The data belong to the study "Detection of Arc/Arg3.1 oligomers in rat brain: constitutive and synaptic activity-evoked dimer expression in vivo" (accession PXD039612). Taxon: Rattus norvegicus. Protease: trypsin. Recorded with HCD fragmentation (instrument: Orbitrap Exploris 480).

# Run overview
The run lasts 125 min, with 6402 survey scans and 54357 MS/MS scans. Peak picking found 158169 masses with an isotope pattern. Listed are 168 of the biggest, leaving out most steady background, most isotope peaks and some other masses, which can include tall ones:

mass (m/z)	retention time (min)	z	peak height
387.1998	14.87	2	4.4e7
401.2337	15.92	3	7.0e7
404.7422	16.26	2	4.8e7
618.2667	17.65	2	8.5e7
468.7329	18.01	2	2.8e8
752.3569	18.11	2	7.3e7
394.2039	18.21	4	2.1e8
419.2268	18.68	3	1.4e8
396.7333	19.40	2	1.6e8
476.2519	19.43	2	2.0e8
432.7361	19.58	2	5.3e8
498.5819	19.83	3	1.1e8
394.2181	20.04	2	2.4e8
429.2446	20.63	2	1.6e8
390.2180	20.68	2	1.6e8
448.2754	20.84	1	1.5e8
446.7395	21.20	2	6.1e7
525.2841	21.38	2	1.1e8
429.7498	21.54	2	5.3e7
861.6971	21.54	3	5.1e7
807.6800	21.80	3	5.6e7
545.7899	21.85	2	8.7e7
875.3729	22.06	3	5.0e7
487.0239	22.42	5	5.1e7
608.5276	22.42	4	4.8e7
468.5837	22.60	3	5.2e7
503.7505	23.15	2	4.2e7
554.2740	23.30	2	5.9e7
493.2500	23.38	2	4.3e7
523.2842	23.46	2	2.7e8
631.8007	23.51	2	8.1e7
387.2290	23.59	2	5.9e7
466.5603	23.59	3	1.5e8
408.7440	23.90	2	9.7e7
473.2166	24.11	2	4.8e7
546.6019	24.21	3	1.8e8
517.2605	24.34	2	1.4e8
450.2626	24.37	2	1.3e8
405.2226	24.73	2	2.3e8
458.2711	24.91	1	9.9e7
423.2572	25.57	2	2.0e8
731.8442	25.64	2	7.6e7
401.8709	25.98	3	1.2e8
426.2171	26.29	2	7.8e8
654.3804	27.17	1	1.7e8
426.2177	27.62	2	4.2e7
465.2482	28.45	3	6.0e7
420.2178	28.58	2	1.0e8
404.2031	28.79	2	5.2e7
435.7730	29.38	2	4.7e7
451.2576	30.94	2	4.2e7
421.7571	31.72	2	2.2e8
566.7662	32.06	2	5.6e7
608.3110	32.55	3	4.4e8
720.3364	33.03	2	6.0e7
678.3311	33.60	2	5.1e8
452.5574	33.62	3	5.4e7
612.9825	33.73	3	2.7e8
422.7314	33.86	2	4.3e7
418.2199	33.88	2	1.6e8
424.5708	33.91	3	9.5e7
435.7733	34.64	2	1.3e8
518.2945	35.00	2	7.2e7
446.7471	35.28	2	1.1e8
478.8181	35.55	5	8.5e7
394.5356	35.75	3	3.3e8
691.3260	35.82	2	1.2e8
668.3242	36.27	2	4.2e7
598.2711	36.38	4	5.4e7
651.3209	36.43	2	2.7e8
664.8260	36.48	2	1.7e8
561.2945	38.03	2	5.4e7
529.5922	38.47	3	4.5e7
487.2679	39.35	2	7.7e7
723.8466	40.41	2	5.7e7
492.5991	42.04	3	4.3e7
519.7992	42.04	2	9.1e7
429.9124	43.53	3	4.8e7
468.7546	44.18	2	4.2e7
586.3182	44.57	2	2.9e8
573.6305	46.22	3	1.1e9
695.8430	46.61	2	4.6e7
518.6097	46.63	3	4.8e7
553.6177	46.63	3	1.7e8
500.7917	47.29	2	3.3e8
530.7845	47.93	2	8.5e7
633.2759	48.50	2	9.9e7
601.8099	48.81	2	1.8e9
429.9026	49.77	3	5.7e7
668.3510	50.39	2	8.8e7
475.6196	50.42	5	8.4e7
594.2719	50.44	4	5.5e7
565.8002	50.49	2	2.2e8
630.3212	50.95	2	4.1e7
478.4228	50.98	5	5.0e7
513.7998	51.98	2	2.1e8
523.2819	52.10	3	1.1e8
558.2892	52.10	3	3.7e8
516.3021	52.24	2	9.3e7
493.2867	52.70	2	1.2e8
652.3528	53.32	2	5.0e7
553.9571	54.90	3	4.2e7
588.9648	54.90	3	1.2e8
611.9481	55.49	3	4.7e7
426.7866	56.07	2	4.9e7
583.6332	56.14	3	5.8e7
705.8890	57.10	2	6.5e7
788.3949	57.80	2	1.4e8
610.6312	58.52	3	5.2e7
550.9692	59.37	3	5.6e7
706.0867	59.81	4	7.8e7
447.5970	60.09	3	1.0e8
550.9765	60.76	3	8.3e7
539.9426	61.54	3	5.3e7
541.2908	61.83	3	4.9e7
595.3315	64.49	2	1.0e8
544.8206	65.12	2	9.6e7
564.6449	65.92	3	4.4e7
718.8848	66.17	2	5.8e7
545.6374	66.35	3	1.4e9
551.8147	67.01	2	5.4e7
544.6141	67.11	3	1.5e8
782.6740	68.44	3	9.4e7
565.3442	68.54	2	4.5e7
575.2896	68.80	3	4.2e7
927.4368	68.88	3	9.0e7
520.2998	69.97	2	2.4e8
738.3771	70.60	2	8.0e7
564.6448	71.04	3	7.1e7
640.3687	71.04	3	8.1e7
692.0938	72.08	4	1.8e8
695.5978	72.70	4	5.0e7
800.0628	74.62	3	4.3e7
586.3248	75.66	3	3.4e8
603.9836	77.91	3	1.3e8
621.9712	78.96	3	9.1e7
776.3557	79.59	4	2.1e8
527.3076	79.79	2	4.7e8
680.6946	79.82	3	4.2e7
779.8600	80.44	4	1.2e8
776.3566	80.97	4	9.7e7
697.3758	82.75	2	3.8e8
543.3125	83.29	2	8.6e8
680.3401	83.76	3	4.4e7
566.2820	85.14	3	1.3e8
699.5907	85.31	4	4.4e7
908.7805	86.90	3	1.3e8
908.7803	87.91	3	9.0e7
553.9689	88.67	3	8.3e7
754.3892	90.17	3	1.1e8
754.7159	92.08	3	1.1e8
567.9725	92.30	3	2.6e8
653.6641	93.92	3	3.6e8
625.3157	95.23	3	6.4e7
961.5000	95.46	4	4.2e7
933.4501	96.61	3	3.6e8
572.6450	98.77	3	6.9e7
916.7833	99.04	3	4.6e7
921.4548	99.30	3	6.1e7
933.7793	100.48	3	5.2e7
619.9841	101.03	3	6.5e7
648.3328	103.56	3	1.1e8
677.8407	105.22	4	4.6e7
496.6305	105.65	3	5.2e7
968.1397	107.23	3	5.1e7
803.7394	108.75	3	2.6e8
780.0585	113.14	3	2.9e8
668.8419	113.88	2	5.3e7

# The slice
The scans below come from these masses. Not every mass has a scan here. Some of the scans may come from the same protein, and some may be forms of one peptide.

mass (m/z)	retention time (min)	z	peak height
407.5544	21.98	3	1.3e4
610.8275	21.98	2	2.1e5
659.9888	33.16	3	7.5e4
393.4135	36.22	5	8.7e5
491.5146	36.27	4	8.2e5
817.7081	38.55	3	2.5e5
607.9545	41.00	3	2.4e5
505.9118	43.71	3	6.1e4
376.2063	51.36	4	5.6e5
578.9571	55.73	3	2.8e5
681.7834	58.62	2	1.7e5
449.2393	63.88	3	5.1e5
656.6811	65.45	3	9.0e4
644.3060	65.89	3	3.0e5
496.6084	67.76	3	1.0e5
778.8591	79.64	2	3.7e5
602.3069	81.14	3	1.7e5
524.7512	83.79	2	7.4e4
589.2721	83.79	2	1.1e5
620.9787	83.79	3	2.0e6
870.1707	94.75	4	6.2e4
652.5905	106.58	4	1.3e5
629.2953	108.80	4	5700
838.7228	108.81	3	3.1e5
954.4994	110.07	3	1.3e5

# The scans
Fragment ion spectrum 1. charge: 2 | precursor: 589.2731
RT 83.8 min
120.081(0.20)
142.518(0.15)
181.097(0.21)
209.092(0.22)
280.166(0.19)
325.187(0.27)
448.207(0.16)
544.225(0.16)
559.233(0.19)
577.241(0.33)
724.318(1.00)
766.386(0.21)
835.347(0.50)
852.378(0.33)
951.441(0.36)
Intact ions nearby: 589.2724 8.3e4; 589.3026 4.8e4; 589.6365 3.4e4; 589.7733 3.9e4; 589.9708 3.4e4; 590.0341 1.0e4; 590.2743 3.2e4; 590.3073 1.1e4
Suggested sequence: EPVQFEDGEK, 99%
Peak annotations: 724.318: y6+ | 835.347: y7-NH3+ | 951.441: y8+ | 852.378: y7+ | 325.187: int PVQ | 209.092: b2-H2O+ | 120.081: immonium F | 559.233: y5-H2O+ | 448.207: y4+

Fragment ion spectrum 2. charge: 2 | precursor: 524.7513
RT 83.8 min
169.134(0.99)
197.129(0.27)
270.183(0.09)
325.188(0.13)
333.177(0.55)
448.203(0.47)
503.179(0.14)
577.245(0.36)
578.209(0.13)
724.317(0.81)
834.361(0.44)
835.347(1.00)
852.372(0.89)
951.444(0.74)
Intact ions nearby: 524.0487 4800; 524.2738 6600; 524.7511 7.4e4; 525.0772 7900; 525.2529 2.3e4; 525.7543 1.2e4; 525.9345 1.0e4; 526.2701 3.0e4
Compared with scan 1, this peptide measures about 129.04 Da lighter. The two peak together, so the shorter may have broken off the longer in the ion source. The peaks in common include that scan's y4+, y6+, y7+ and y8+.
Suggested sequence: PVQFEDGEK, 99%
Peak annotations: 835.347: y7-NH3+ | 169.134: a2+ | 852.372: y7+ | 724.317: y6+ | 951.444: y8+ | 333.177: y3+ | 448.203: y4+ | 834.361: y7-H2O+ | 577.245: y5+ | 197.129: b2+ | 325.188: b3+

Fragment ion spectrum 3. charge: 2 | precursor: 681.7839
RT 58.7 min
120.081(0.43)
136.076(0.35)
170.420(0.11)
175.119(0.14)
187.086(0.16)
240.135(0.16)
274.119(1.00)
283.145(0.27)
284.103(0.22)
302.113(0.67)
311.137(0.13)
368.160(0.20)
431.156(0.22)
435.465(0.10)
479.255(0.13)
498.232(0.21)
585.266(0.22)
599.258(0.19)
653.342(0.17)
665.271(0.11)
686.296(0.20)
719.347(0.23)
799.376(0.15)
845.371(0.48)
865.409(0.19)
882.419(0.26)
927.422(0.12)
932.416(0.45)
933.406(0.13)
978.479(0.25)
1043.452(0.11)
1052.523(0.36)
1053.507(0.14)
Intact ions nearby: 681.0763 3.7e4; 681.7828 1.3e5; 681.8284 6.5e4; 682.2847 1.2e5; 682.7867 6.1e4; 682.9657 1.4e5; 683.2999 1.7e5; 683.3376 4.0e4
Suggested sequence: DWESPYSHNLD, 99%
Peak annotations: 274.119: a2+ | 302.113: b2+ | 845.371: y7+ | 932.416: y8+ | 136.076: immonium Y | 431.156: b3+ | 284.103: b2-H2O+ | 585.266: y5+ | 498.232: y4+ | 599.258: int PYSHN | 1043.452: y9-H2O+

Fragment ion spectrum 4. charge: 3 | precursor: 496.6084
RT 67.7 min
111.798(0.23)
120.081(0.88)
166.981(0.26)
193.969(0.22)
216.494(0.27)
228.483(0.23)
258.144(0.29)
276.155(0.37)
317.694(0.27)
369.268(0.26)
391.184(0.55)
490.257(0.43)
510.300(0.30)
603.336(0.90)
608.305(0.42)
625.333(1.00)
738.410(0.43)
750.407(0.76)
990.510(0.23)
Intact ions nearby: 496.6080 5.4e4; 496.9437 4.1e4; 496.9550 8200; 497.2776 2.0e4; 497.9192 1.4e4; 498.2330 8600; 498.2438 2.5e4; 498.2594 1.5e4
Suggested sequence: DLKPGNIFLVDEK, 99%
Peak annotations: 625.333: b6+ | 603.336: y5+ | 120.081: immonium F | 750.407: y6+ | 391.184: y3+ | 738.410: b7+ | 490.257: y4+ | 608.305: b6-NH3+ | 276.155: y2+ | 258.144: y2-H2O+

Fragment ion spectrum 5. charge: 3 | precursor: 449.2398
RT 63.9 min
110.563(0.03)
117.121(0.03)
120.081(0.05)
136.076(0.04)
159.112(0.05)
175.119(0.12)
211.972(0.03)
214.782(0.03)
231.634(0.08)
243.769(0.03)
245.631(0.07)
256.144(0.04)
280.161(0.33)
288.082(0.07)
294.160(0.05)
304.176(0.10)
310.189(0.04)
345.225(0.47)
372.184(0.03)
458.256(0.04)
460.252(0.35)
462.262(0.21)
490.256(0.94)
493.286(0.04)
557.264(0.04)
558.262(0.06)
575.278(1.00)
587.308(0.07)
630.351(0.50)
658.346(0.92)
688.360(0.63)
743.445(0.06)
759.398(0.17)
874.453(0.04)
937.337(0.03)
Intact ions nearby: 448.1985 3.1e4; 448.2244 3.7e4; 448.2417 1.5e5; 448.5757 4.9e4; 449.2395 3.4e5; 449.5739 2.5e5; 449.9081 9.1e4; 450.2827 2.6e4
Suggested sequence: RFWPAIDDGLR, 99%
Peak annotations: 575.278: y5+ | 490.256: b3+ | 658.346: b5+ | 688.360: y6+ | 630.351: a5+ | 345.225: y3+ | 460.252: y4+ | 462.262: a3+ | 759.398: y7+ | 175.119: y1+ | 304.176: b2+ | 245.631: b3++ | 587.308: b4+ | 288.082: int DDG | 294.160: b4++ | 120.081: immonium F | 557.264: y5-H2O+

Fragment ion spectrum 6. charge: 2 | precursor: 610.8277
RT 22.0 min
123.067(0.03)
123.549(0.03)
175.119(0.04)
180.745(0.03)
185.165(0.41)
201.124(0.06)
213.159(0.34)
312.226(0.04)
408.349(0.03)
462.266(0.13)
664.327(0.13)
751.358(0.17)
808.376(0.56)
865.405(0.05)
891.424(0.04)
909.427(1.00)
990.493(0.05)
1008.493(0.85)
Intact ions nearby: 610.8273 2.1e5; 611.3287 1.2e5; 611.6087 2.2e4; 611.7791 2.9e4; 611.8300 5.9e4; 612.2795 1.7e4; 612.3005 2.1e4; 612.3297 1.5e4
Suggested sequence: VIVTGSSDSTVR, 99%
Peak annotations: 909.427: y9+ | 1008.493: y10+ | 808.376: y8+ | 185.165: a2+ | 213.159: b2+ | 751.358: y7+ | 462.266: y4+ | 664.327: y6+ | 201.124: int VT | 990.493: y10-H2O+ | 891.424: y9-H2O+ | 312.226: b3+ | 175.119: y1+

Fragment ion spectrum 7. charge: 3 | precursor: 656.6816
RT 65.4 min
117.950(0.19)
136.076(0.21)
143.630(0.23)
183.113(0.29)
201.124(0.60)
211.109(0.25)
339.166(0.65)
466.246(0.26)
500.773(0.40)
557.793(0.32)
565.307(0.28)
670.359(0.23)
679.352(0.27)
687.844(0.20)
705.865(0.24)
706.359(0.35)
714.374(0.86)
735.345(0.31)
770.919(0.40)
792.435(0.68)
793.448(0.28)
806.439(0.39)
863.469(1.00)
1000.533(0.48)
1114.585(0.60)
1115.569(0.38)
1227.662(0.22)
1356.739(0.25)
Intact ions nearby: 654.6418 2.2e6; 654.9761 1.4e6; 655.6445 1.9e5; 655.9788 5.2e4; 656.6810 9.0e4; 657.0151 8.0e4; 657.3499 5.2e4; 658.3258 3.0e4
Suggested sequence: EVQALAELNHANIVQYR, 99%
Peak annotations: 863.469: y7+ | 714.374: y12++ | 792.435: y6+ | 339.166: b3-H2O+ | 1114.585: y9+ | 201.124: a2+ | 1000.533: y8+ | 500.773: y8++ | 770.919: y13++ | 806.439: y14++ | 557.793: y9++ | 565.307: y4+ | 466.246: y3+ | 211.109: b2-H2O+ | 705.865: y12-NH3++ | 1227.662: y10+ | 136.076: immonium Y

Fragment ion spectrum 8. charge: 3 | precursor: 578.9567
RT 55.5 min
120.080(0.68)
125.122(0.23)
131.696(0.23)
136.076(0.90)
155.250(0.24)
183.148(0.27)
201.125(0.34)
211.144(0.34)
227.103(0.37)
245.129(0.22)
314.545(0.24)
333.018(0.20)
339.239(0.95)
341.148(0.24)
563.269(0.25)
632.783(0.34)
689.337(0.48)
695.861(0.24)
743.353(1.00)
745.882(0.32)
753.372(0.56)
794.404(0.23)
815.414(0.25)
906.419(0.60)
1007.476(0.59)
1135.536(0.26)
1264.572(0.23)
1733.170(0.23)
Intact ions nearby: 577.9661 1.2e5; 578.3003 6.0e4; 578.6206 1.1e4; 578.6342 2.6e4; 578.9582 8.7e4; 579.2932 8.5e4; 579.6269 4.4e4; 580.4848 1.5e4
Suggested sequence: unknown

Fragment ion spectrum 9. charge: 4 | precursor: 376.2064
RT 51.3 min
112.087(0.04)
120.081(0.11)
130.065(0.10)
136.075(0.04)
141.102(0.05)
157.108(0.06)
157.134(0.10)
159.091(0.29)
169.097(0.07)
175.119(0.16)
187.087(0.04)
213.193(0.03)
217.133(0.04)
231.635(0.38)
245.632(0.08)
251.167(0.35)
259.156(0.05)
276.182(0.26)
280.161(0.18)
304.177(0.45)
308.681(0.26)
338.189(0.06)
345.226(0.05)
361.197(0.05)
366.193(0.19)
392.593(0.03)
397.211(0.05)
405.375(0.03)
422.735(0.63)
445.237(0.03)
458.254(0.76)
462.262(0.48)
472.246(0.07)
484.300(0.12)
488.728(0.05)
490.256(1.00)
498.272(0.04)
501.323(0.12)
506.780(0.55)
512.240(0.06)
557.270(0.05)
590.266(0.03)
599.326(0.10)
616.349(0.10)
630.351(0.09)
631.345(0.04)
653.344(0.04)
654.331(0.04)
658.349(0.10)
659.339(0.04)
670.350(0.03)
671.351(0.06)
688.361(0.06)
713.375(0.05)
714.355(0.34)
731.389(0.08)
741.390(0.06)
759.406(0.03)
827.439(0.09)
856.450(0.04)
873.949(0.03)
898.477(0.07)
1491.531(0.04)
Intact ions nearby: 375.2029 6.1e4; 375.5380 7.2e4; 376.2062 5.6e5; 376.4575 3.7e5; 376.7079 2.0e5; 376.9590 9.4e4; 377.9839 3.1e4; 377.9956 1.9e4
Compared with scan 5, the neutral mass is about 156.10 Da heavier. Shared peaks include that scan's b2+, b3+, b3++, b5+ and y1+. Moved by the same mass: scan 5's y3+ to 501.323 (y4+ here), y4+ to 616.349 (y5+ here).
Suggested sequence: RFWPAIDDGLRR, 99%
Peak annotations: 490.256: b3+ | 458.254: y8++ | 422.735: y7++ | 506.780: y9++ | 462.262: a3+ | 304.177: b2+ | 251.167: y4++ | 714.355: y6-NH3+ | 159.091: immonium W | 276.182: a2+ | 308.681: y5++ | 366.193: y6++ | 175.119: y1+ | 484.300: y4-NH3+ | 501.323: y4+ | 120.081: immonium F | 599.326: y5-NH3+ | 658.349: b5+ | 616.349: y5+ | 630.351: a5+ | 827.439: y7-NH3+ | 245.632: b3++ | 169.097: int PA | 898.477: y8-NH3+ | 472.246: b3-H2O+ | 338.189: y9+++ | 157.108: y1-H2O+ | 397.211: int PAID | 713.375: y6-H2O+ | 141.102: int PA-CO | 112.087: immonium R-NH3 | 498.272: y9-NH3++

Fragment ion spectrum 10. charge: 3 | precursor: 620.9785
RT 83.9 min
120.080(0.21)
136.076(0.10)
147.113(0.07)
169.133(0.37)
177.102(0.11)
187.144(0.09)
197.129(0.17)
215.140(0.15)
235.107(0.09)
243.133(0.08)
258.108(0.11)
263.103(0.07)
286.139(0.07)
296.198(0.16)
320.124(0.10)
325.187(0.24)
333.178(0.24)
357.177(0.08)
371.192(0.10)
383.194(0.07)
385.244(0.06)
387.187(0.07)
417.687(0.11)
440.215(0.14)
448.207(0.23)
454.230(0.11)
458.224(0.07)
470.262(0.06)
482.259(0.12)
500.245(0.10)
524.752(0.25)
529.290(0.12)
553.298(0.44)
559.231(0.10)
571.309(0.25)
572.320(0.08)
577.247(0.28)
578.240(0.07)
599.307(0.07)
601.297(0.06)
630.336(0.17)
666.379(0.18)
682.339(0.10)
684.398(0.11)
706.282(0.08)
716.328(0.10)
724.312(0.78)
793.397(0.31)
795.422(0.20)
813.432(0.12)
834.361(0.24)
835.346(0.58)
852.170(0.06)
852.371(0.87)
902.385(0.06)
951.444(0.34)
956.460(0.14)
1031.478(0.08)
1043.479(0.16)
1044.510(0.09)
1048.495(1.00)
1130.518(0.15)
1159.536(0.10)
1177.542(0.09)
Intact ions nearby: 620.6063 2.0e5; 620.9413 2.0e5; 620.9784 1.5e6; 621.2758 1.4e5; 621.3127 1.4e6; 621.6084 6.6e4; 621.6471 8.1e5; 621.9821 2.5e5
Against scan 1, the neutral mass is about 683.38 Da heavier. The two peak together, so the shorter may have broken off the longer in the ion source. The peaks in common include that scan's y4+, y6+, y7+ and y8+.
Suggested sequence: LTVADALEPVQFEDGEK, 99%
Peak annotations: 1048.495: y9+ | 852.371: y7+ | 724.312: y6+ | 835.346: y7-NH3+ | 553.298: b6-H2O+ | 951.444: y8+ | 577.247: y5+ | 571.309: b6+ | 524.752: y9++ | 325.187: int PVQ | 834.361: y7-H2O+ | 333.178: y3+ | 448.207: y4+ | 120.080: immonium F | 795.422: b8-H2O+ | 666.379: b7-H2O+ | 197.129: b2-H2O+ | 296.198: b3-H2O+ | 215.140: b2+ | 813.432: b8+ | 482.259: b5-H2O+ | 417.687: y7-H2O++ | 454.230: int EPVQ | 258.108: int ADA | 684.398: b7+ | 1159.536: y10-H2O+ | 559.231: y5-H2O+ | 371.192: int ADAL | 716.328: int PVQFED | 187.144: a2+ | 1177.542: y10+ | 1031.478: y9-NH3+ | 357.177: int VADA | 243.133: int LE | 147.113: y1+ | 286.139: int VAD | 387.187: int TVAD | 385.244: b4+ | 601.297: int PVQFE

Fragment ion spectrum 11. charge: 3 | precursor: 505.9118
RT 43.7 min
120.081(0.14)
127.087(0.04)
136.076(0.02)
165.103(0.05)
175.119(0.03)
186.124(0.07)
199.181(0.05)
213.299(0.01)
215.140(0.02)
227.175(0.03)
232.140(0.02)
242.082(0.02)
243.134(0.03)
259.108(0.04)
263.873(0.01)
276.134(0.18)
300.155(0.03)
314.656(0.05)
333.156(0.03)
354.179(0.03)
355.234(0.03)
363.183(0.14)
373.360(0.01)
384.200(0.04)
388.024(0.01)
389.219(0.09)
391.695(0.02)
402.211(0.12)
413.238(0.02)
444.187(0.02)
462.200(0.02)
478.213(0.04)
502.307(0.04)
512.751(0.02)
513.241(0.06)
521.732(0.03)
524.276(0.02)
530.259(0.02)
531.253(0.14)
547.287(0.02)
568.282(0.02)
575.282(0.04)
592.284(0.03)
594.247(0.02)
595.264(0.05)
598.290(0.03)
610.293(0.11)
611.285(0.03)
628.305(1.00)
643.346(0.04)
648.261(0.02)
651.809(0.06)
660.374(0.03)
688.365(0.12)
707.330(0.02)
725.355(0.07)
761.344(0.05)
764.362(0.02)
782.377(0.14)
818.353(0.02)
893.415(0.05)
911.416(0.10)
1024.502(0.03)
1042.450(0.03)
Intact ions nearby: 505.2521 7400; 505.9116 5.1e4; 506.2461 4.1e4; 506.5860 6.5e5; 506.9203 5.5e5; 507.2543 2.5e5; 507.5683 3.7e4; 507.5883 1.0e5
Suggested sequence: NVLFSH[Carbamidomethyl]LDDNER, 40%
Peak annotations: 120.081: immonium F | 186.124: a2+ | 651.809: y10++ | 595.264: y9++ | 761.344: y6+ | 478.213: y7++ | 1042.450: y8+ | 521.732: y8++ | 175.119: y1+ | 648.261: y5+

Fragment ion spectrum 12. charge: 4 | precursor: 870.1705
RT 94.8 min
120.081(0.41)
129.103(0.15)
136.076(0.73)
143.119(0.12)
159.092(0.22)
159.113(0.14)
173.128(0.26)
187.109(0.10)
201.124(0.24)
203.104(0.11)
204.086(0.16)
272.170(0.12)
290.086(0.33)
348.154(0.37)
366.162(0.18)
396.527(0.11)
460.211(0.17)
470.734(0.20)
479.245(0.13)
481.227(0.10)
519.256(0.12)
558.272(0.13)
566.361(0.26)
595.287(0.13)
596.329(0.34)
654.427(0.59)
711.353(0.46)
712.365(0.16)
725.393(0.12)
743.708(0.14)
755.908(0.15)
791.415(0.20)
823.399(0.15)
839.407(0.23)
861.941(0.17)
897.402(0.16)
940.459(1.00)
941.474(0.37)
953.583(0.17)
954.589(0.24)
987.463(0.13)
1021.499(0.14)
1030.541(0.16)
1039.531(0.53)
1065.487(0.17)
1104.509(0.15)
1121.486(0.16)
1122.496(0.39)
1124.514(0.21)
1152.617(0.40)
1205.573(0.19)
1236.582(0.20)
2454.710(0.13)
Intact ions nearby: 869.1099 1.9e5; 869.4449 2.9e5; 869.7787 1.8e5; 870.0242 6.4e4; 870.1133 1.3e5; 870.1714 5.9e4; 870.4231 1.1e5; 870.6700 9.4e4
Suggested sequence: TTYIGTSNWSGSYFTETAGTSLLVTQN[Deamidated]GHGGLR, 90%
Peak annotations: 940.459: y9+ | 136.076: immonium Y | 1039.531: y10+ | 711.353: y7+ | 120.081: immonium F | 1152.617: y11+ | 348.154: b3-H2O+ | 596.329: y6+ | 173.128: int SL-CO | 201.124: int SL | 839.407: y8+ | 159.092: immonium W | 470.734: y9++ | 791.415: y16++ | 366.162: b3+ | 1030.541: y20++ | 755.908: y15++ | 1021.499: y10-H2O+ | 479.245: b4+ | 203.104: b2+

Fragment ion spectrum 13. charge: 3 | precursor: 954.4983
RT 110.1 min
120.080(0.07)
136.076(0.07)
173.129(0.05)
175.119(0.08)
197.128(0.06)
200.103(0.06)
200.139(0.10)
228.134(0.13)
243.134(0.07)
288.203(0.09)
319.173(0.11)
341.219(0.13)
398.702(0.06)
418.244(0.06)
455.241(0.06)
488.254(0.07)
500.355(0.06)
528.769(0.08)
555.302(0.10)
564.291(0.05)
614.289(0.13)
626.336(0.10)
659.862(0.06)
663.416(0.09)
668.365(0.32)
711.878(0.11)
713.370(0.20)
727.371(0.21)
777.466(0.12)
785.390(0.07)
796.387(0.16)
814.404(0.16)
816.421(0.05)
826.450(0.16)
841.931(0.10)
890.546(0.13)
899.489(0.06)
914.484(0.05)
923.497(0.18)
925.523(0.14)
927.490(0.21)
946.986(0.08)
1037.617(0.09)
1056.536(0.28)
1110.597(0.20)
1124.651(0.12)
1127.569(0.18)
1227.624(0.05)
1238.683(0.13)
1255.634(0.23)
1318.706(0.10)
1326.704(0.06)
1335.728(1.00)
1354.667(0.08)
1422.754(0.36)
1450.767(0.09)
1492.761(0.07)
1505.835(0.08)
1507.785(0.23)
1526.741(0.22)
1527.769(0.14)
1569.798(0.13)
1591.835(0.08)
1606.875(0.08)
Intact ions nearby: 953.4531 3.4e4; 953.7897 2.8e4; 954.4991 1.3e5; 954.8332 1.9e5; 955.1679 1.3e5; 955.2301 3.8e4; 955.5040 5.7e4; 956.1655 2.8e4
Suggested sequence: RLDNDISLEAQVGDPNSFLNYLVLR, 99%
Peak annotations: 1335.728: y11+ | 668.365: y11++ | 1056.536: b9+ | 1507.785: y13+ | 1255.634: b11+ | 1526.741: b14+ | 927.490: b8+ | 727.371: b6+ | 1127.569: b10+ | 796.387: b7-H2O+ | 814.404: b7+ | 890.546: y7+ | 614.289: b5+ | 228.134: int QV | 1238.683: y10+ | 1124.651: y9+ | 777.466: y6+ | 1318.706: y11-NH3+ | 200.139: int QV-CO | 1450.767: y12+ | 1037.617: y8+ | 288.203: y2+ | 663.416: y5+ | 528.769: b9++ | 1606.875: y14+ | 175.119: y1+ | 243.134: int LE | 120.080: immonium F | 136.076: immonium Y | 398.702: b7-H2O++ | 500.355: y4+ | 659.862: y11-NH3++ | 455.241: b8-H2O++ | 200.103: int AQ | 899.489: a8+ | 1227.624: a11+ | 564.291: b10++

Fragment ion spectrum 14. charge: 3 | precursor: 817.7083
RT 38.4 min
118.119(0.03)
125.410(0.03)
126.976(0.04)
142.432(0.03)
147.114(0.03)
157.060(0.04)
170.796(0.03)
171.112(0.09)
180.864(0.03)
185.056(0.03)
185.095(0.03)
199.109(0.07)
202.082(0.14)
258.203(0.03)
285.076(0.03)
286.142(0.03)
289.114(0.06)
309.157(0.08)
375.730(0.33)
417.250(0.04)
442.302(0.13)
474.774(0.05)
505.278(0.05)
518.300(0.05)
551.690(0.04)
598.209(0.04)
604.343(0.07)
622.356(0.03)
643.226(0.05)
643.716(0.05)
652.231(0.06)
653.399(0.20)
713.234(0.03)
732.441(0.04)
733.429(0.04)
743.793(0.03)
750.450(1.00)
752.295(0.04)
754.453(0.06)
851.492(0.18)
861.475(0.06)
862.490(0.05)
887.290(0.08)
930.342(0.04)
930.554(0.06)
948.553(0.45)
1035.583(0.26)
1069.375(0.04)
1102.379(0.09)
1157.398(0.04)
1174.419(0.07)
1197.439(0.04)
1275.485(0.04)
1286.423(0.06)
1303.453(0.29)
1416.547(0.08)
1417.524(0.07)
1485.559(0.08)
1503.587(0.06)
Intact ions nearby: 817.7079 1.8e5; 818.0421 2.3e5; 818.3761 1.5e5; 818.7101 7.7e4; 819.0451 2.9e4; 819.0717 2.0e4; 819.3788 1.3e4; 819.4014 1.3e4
Suggested sequence: no confident match

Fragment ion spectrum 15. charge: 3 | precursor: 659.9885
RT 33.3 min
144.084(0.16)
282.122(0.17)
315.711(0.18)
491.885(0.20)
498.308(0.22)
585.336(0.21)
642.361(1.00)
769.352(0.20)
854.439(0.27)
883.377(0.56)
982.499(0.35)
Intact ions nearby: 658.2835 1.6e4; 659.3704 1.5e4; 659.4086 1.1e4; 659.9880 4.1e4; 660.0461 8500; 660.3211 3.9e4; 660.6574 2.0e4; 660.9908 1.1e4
Suggested sequence: RVIESGPDQLNDNEYTK, 90%
Peak annotations: 642.361: b6+ | 883.377: y7+ | 982.499: b9+ | 854.439: b8+ | 498.308: b4+ | 585.336: b5+

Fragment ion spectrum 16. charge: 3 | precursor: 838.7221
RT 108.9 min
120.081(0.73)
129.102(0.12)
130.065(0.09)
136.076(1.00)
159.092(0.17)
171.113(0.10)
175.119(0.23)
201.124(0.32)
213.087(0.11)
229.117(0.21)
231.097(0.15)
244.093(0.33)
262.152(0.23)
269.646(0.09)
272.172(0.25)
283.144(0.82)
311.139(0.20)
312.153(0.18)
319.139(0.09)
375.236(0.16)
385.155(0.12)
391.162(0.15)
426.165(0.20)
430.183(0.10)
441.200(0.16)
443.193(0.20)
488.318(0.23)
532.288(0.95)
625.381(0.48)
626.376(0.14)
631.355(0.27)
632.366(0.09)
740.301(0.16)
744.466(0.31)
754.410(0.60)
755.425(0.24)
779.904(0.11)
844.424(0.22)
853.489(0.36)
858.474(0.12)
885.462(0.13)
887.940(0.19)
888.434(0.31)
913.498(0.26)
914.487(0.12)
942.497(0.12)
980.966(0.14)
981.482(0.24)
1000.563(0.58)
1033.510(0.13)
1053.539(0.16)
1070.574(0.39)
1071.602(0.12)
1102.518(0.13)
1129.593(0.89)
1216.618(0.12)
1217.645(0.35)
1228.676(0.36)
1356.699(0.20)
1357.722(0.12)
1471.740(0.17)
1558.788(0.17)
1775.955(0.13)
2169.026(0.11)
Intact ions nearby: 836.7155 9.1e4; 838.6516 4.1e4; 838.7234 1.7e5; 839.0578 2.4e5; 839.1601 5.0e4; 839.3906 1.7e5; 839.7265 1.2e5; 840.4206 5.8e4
Suggested sequence: YFDQWSESDQVEFVEHLISR, 99%
Peak annotations: 136.076: immonium Y | 1129.593: y9+ | 283.144: a2+ | 120.081: immonium F | 754.410: y6+ | 1000.563: y8+ | 625.381: y5+ | 1228.676: y10+ | 853.489: y7+ | 244.093: int DQ | 201.124: int IS | 888.434: y15++ iso1 | 175.119: y1+ | 488.318: y4+ | 262.152: y2+ | 844.424: y14++ | 229.117: int VE | 426.165: b3+ | 311.139: b2+ | 887.940: y15++ | 1558.788: y13+ | 1471.740: y12+ | 159.092: immonium W | 375.236: y3+ | 740.301: b5+ | 391.162: int FDQ | 980.966: y16++ | 1102.518: y18++ | 779.904: y13++

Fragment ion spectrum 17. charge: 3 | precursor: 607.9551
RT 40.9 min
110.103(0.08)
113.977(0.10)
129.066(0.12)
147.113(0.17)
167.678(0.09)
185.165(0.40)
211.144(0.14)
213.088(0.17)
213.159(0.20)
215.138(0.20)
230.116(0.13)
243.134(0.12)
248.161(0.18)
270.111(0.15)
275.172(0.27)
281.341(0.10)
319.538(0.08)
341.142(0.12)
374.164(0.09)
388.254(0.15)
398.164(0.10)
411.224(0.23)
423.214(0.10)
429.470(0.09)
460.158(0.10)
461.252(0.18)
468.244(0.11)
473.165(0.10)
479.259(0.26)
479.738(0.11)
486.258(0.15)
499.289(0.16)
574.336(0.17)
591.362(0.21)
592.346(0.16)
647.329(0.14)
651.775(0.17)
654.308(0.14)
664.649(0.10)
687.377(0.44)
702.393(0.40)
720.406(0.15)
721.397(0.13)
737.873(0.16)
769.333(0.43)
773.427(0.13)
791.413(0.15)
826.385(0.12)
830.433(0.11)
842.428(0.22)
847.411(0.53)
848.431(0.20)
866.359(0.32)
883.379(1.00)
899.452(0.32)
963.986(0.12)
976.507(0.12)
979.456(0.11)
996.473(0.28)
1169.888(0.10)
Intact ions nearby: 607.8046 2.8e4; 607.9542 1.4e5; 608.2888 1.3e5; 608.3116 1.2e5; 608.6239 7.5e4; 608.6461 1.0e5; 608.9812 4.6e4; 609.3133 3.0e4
Relative to scan 15, this peptide measures about 156.10 Da lighter. Shared peaks include that scan's y7+. Moved by the same mass: scan 15's b6+ to 486.258 (b5+ here), b9+ to 826.385 (b8+ here).
Suggested sequence: VIESGPDQLNDNEYTK, 99%
Peak annotations: 883.379: y7+ | 769.333: y6+ | 185.165: a2+ | 866.359: y7-NH3+ | 996.473: y8+ | 411.224: y3+ | 213.159: b2+ | 248.161: y2+ | 147.113: y1+ | 486.258: b5+ | 270.111: int GPD | 654.308: y5+ | 826.385: b8+ | 468.244: b5-H2O+ | 473.165: int NDNE | 398.164: int GPDQ
Likely interfering peptide: EIVHIQAGQC[Carbamidomethyl]GNQIGAK/3 at m/z 608.31, with 243.134: b2+ | 275.172: y3+ | 388.254: y4+ | 479.259: b4+ | 592.346: b5+ | 687.377: y7+ | 720.406: b6+ | 847.411: y8+

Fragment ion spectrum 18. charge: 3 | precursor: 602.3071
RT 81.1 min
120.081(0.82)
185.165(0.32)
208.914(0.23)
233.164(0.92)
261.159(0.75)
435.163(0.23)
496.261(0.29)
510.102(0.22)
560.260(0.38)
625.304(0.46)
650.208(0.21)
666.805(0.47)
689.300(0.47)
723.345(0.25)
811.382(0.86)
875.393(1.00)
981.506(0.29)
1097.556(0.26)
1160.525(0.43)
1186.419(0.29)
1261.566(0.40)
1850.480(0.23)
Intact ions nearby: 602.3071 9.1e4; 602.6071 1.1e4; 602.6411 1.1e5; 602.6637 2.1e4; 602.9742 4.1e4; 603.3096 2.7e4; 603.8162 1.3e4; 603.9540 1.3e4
Suggested sequence: FLVLATDGLWETM[Oxidation]HR, 99%
Peak annotations: 875.393: y6+ | 233.164: a2+ | 811.382: y6-CH4SO+ | 120.081: immonium F | 261.159: b2+ | 689.300: y5+ | 666.805: y11++ | 625.304: y5-CH4SO+ | 1160.525: y9+ | 1261.566: y10+ | 560.260: y4+ | 496.261: y4-CH4SO+ | 723.345: y12++

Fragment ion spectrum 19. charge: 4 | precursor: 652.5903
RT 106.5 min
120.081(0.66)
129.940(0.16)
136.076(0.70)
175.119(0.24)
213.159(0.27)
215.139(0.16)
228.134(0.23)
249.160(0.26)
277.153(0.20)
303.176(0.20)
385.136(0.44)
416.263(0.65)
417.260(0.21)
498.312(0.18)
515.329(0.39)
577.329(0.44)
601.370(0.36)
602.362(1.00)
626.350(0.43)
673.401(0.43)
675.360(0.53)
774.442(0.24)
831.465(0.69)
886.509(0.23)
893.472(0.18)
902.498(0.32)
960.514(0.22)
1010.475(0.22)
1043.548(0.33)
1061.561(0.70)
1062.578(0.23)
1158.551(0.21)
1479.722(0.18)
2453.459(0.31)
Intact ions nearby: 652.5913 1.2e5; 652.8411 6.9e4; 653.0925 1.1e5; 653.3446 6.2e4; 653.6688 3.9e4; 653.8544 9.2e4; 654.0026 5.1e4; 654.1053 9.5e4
Suggested sequence: IVVQGEPGDDFYIITEGTASVLQR, 99%
Peak annotations: 602.362: y5+ | 136.076: immonium Y | 1061.561: y10+ | 831.465: y8+ | 120.081: immonium F | 416.263: y3+ | 385.136: int PGDD | 626.350: b6+ | 673.401: y6+ | 515.329: y4+ | 1043.548: y10-H2O+ | 213.159: b2+ | 249.160: int YI-CO | 774.442: y7+ | 175.119: y1+ | 228.134: int VQ | 1010.475: b10+ | 960.514: y9+ | 277.153: int YI | 303.176: y2+ | 498.312: y4-NH3+ | 215.139: int IT

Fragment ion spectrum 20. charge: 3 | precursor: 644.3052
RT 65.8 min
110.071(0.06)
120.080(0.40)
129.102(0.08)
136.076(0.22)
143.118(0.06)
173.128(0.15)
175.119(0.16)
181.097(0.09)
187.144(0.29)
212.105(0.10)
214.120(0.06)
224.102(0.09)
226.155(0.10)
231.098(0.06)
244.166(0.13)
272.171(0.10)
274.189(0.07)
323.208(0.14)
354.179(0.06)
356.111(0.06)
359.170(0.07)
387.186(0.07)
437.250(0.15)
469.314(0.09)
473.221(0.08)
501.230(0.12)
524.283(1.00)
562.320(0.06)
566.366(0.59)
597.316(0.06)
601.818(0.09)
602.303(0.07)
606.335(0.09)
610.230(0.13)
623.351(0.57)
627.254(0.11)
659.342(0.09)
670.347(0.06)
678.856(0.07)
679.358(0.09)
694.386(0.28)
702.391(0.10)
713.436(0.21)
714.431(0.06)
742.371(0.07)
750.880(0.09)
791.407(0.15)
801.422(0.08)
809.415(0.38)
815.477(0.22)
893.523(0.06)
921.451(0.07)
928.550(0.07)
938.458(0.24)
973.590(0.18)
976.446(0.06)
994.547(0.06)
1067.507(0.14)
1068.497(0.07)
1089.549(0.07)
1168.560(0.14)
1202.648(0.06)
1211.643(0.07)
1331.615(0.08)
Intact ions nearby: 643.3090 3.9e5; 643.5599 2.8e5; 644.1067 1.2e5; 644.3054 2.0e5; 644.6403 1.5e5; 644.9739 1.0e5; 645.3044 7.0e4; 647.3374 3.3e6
Suggested sequence: GGVSAEVYTEEDAVSYVR, 99%
Peak annotations: 524.283: y4+ | 623.351: y5+ | 809.415: y7+ | 694.386: y6+ | 938.458: y8+ | 136.076: immonium Y | 175.119: y1+ | 437.250: y3+ | 791.407: y7-H2O+ | 1168.560: y10+ | 1067.507: y9+ | 501.230: b6+ | 1331.615: y11+ | 387.186: int VSAE | 274.189: y2+ | 354.179: b5-H2O+ | 214.120: b3+ | 231.098: int TE

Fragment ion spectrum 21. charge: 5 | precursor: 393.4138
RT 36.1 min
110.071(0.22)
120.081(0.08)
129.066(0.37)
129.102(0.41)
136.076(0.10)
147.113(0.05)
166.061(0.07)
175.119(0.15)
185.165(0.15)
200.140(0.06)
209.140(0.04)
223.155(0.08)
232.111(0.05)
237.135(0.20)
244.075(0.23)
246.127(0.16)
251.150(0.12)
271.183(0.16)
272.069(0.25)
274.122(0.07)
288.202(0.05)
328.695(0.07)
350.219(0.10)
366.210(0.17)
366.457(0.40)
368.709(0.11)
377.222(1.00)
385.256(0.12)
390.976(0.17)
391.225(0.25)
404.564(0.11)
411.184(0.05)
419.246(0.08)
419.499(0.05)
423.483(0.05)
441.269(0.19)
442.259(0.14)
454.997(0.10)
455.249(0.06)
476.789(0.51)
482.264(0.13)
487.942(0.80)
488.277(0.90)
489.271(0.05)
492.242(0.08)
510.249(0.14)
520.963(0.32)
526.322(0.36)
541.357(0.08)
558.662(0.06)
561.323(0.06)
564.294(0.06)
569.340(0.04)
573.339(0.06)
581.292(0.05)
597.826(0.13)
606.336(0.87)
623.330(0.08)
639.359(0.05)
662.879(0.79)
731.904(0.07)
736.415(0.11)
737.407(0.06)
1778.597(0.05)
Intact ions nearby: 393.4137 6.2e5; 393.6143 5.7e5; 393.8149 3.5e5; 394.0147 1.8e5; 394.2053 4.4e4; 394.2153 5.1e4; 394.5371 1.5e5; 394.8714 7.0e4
Suggested sequence: EC[Carbamidomethyl]IVHLC[Carbamidomethyl]VAKPDRPLR, 99%
Peak annotations: 377.222: y6++ | 488.277: y12+++ iso1 | 606.336: y10++ | 487.942: y12+++ | 662.879: y11++ | 476.789: y8++ | 526.322: y9++ | 520.963: y13+++ | 272.069: b2-H2O+ | 110.071: immonium H | 237.135: int VH | 441.269: y7++ | 246.127: int C[Carbamidomethyl]I-CO | 271.183: y4++ | 175.119: y1+ | 510.249: int C[Carbamidomethyl]IVH | 442.259: y11+++ | 597.826: y10-NH3++ | 251.150: int HL | 385.256: y3+ | 736.415: y6-NH3+ | 368.709: y6-NH3++ | 404.564: y10+++ | 350.219: int IVH | 223.155: int HL-CO | 541.357: y4+ | 274.122: int C[Carbamidomethyl]I | 328.695: y5++ | 200.140: int AK | 558.662: y14+++ | 288.202: y2+ | 411.184: int HLC[Carbamidomethyl] | 639.359: y5-NH3+ | 209.140: int VH-CO

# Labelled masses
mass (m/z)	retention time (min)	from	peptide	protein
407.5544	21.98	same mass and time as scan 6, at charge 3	VIVTGSSDSTVR	Fbxw11
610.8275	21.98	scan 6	VIVTGSSDSTVR	Fbxw11
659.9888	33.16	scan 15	RVIESGPDQLNDNEYTK	Pdp1
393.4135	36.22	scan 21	EC[Carbamidomethyl]IVHLC[Carbamidomethyl]VAKPDRPLR	Prkar1b
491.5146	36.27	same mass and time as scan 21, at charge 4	EC[Carbamidomethyl]IVHLC[Carbamidomethyl]VAKPDRPLR	Prkar1b
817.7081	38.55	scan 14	no label	-
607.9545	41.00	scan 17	VIESGPDQLNDNEYTK	Pdp1
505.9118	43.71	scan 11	NVLFSH[Carbamidomethyl]LDDNER (only a guess)	Prkar1b (or a close relative), if the peptide is right
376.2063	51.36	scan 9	RFWPAIDDGLRR	Pld3
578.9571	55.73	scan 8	no label	-
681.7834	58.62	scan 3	DWESPYSHNLD	Pld3
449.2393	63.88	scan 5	RFWPAIDDGLR	Pld3
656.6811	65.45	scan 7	EVQALAELNHANIVQYR	Eif2ak2
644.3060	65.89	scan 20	GGVSAEVYTEEDAVSYVR	Prkar1b
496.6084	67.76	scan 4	DLKPGNIFLVDEK	Eif2ak2
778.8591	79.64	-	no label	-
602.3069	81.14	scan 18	FLVLATDGLWETM[Oxidation]HR	Pdp1
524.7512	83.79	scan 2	PVQFEDGEK	Prkar1b
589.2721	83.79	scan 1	EPVQFEDGEK	Prkar1b
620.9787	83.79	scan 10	LTVADALEPVQFEDGEK	Prkar1b
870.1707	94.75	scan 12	TTYIGTSNWSGSYFTETAGTSLLVTQN[Deamidated]GHGGLR	Pld3
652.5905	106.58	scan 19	IVVQGEPGDDFYIITEGTASVLQR	Prkar1b
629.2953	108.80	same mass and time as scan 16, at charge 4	YFDQWSESDQVEFVEHLISR	Fbxw11
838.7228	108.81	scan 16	YFDQWSESDQVEFVEHLISR	Fbxw11
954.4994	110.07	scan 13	RLDNDISLEAQVGDPNSFLNYLVLR	Pdp1

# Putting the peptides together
- Scans 1, 2, 10, 19, 20 and 21: 6 peptides of cAMP-dependent protein kinase type I-beta regulatory subunit (Prkar1b, P81377). These scans cover residues 33-48, 98-115 and 265-305 of its 381 residues. Scan 11 may belong here too.
- Scans 3, 5, 9 and 12: 4 peptides of 5'-3' exonuclease PLD3 (Pld3, Q5FVH2). These scans cover residues 338-349, 423-455 and 465-475 of its 488 residues.
- Scans 4 and 7: 2 peptides of Interferon-induced, double-stranded RNA-activated protein kinase (Eif2ak2, Q63184). These scans cover residues 277-293 and 373-385 of its 513 residues.
- Scans 6 and 16: 2 peptides of F-box and WD repeat domain containing 11 (Fbxw11, A0A8I6GIW9). These scans cover residues 103-122 and 316-327 of its 566 residues.
- Scans 13, 15, 17 and 18: 4 peptides of [Pyruvate dehydrogenase [acetyl-transferring]]-phosphatase 1, mitochondrial (Pdp1, O88483). These scans cover residues 242-266, 367-383 and 412-426 of its 538 residues.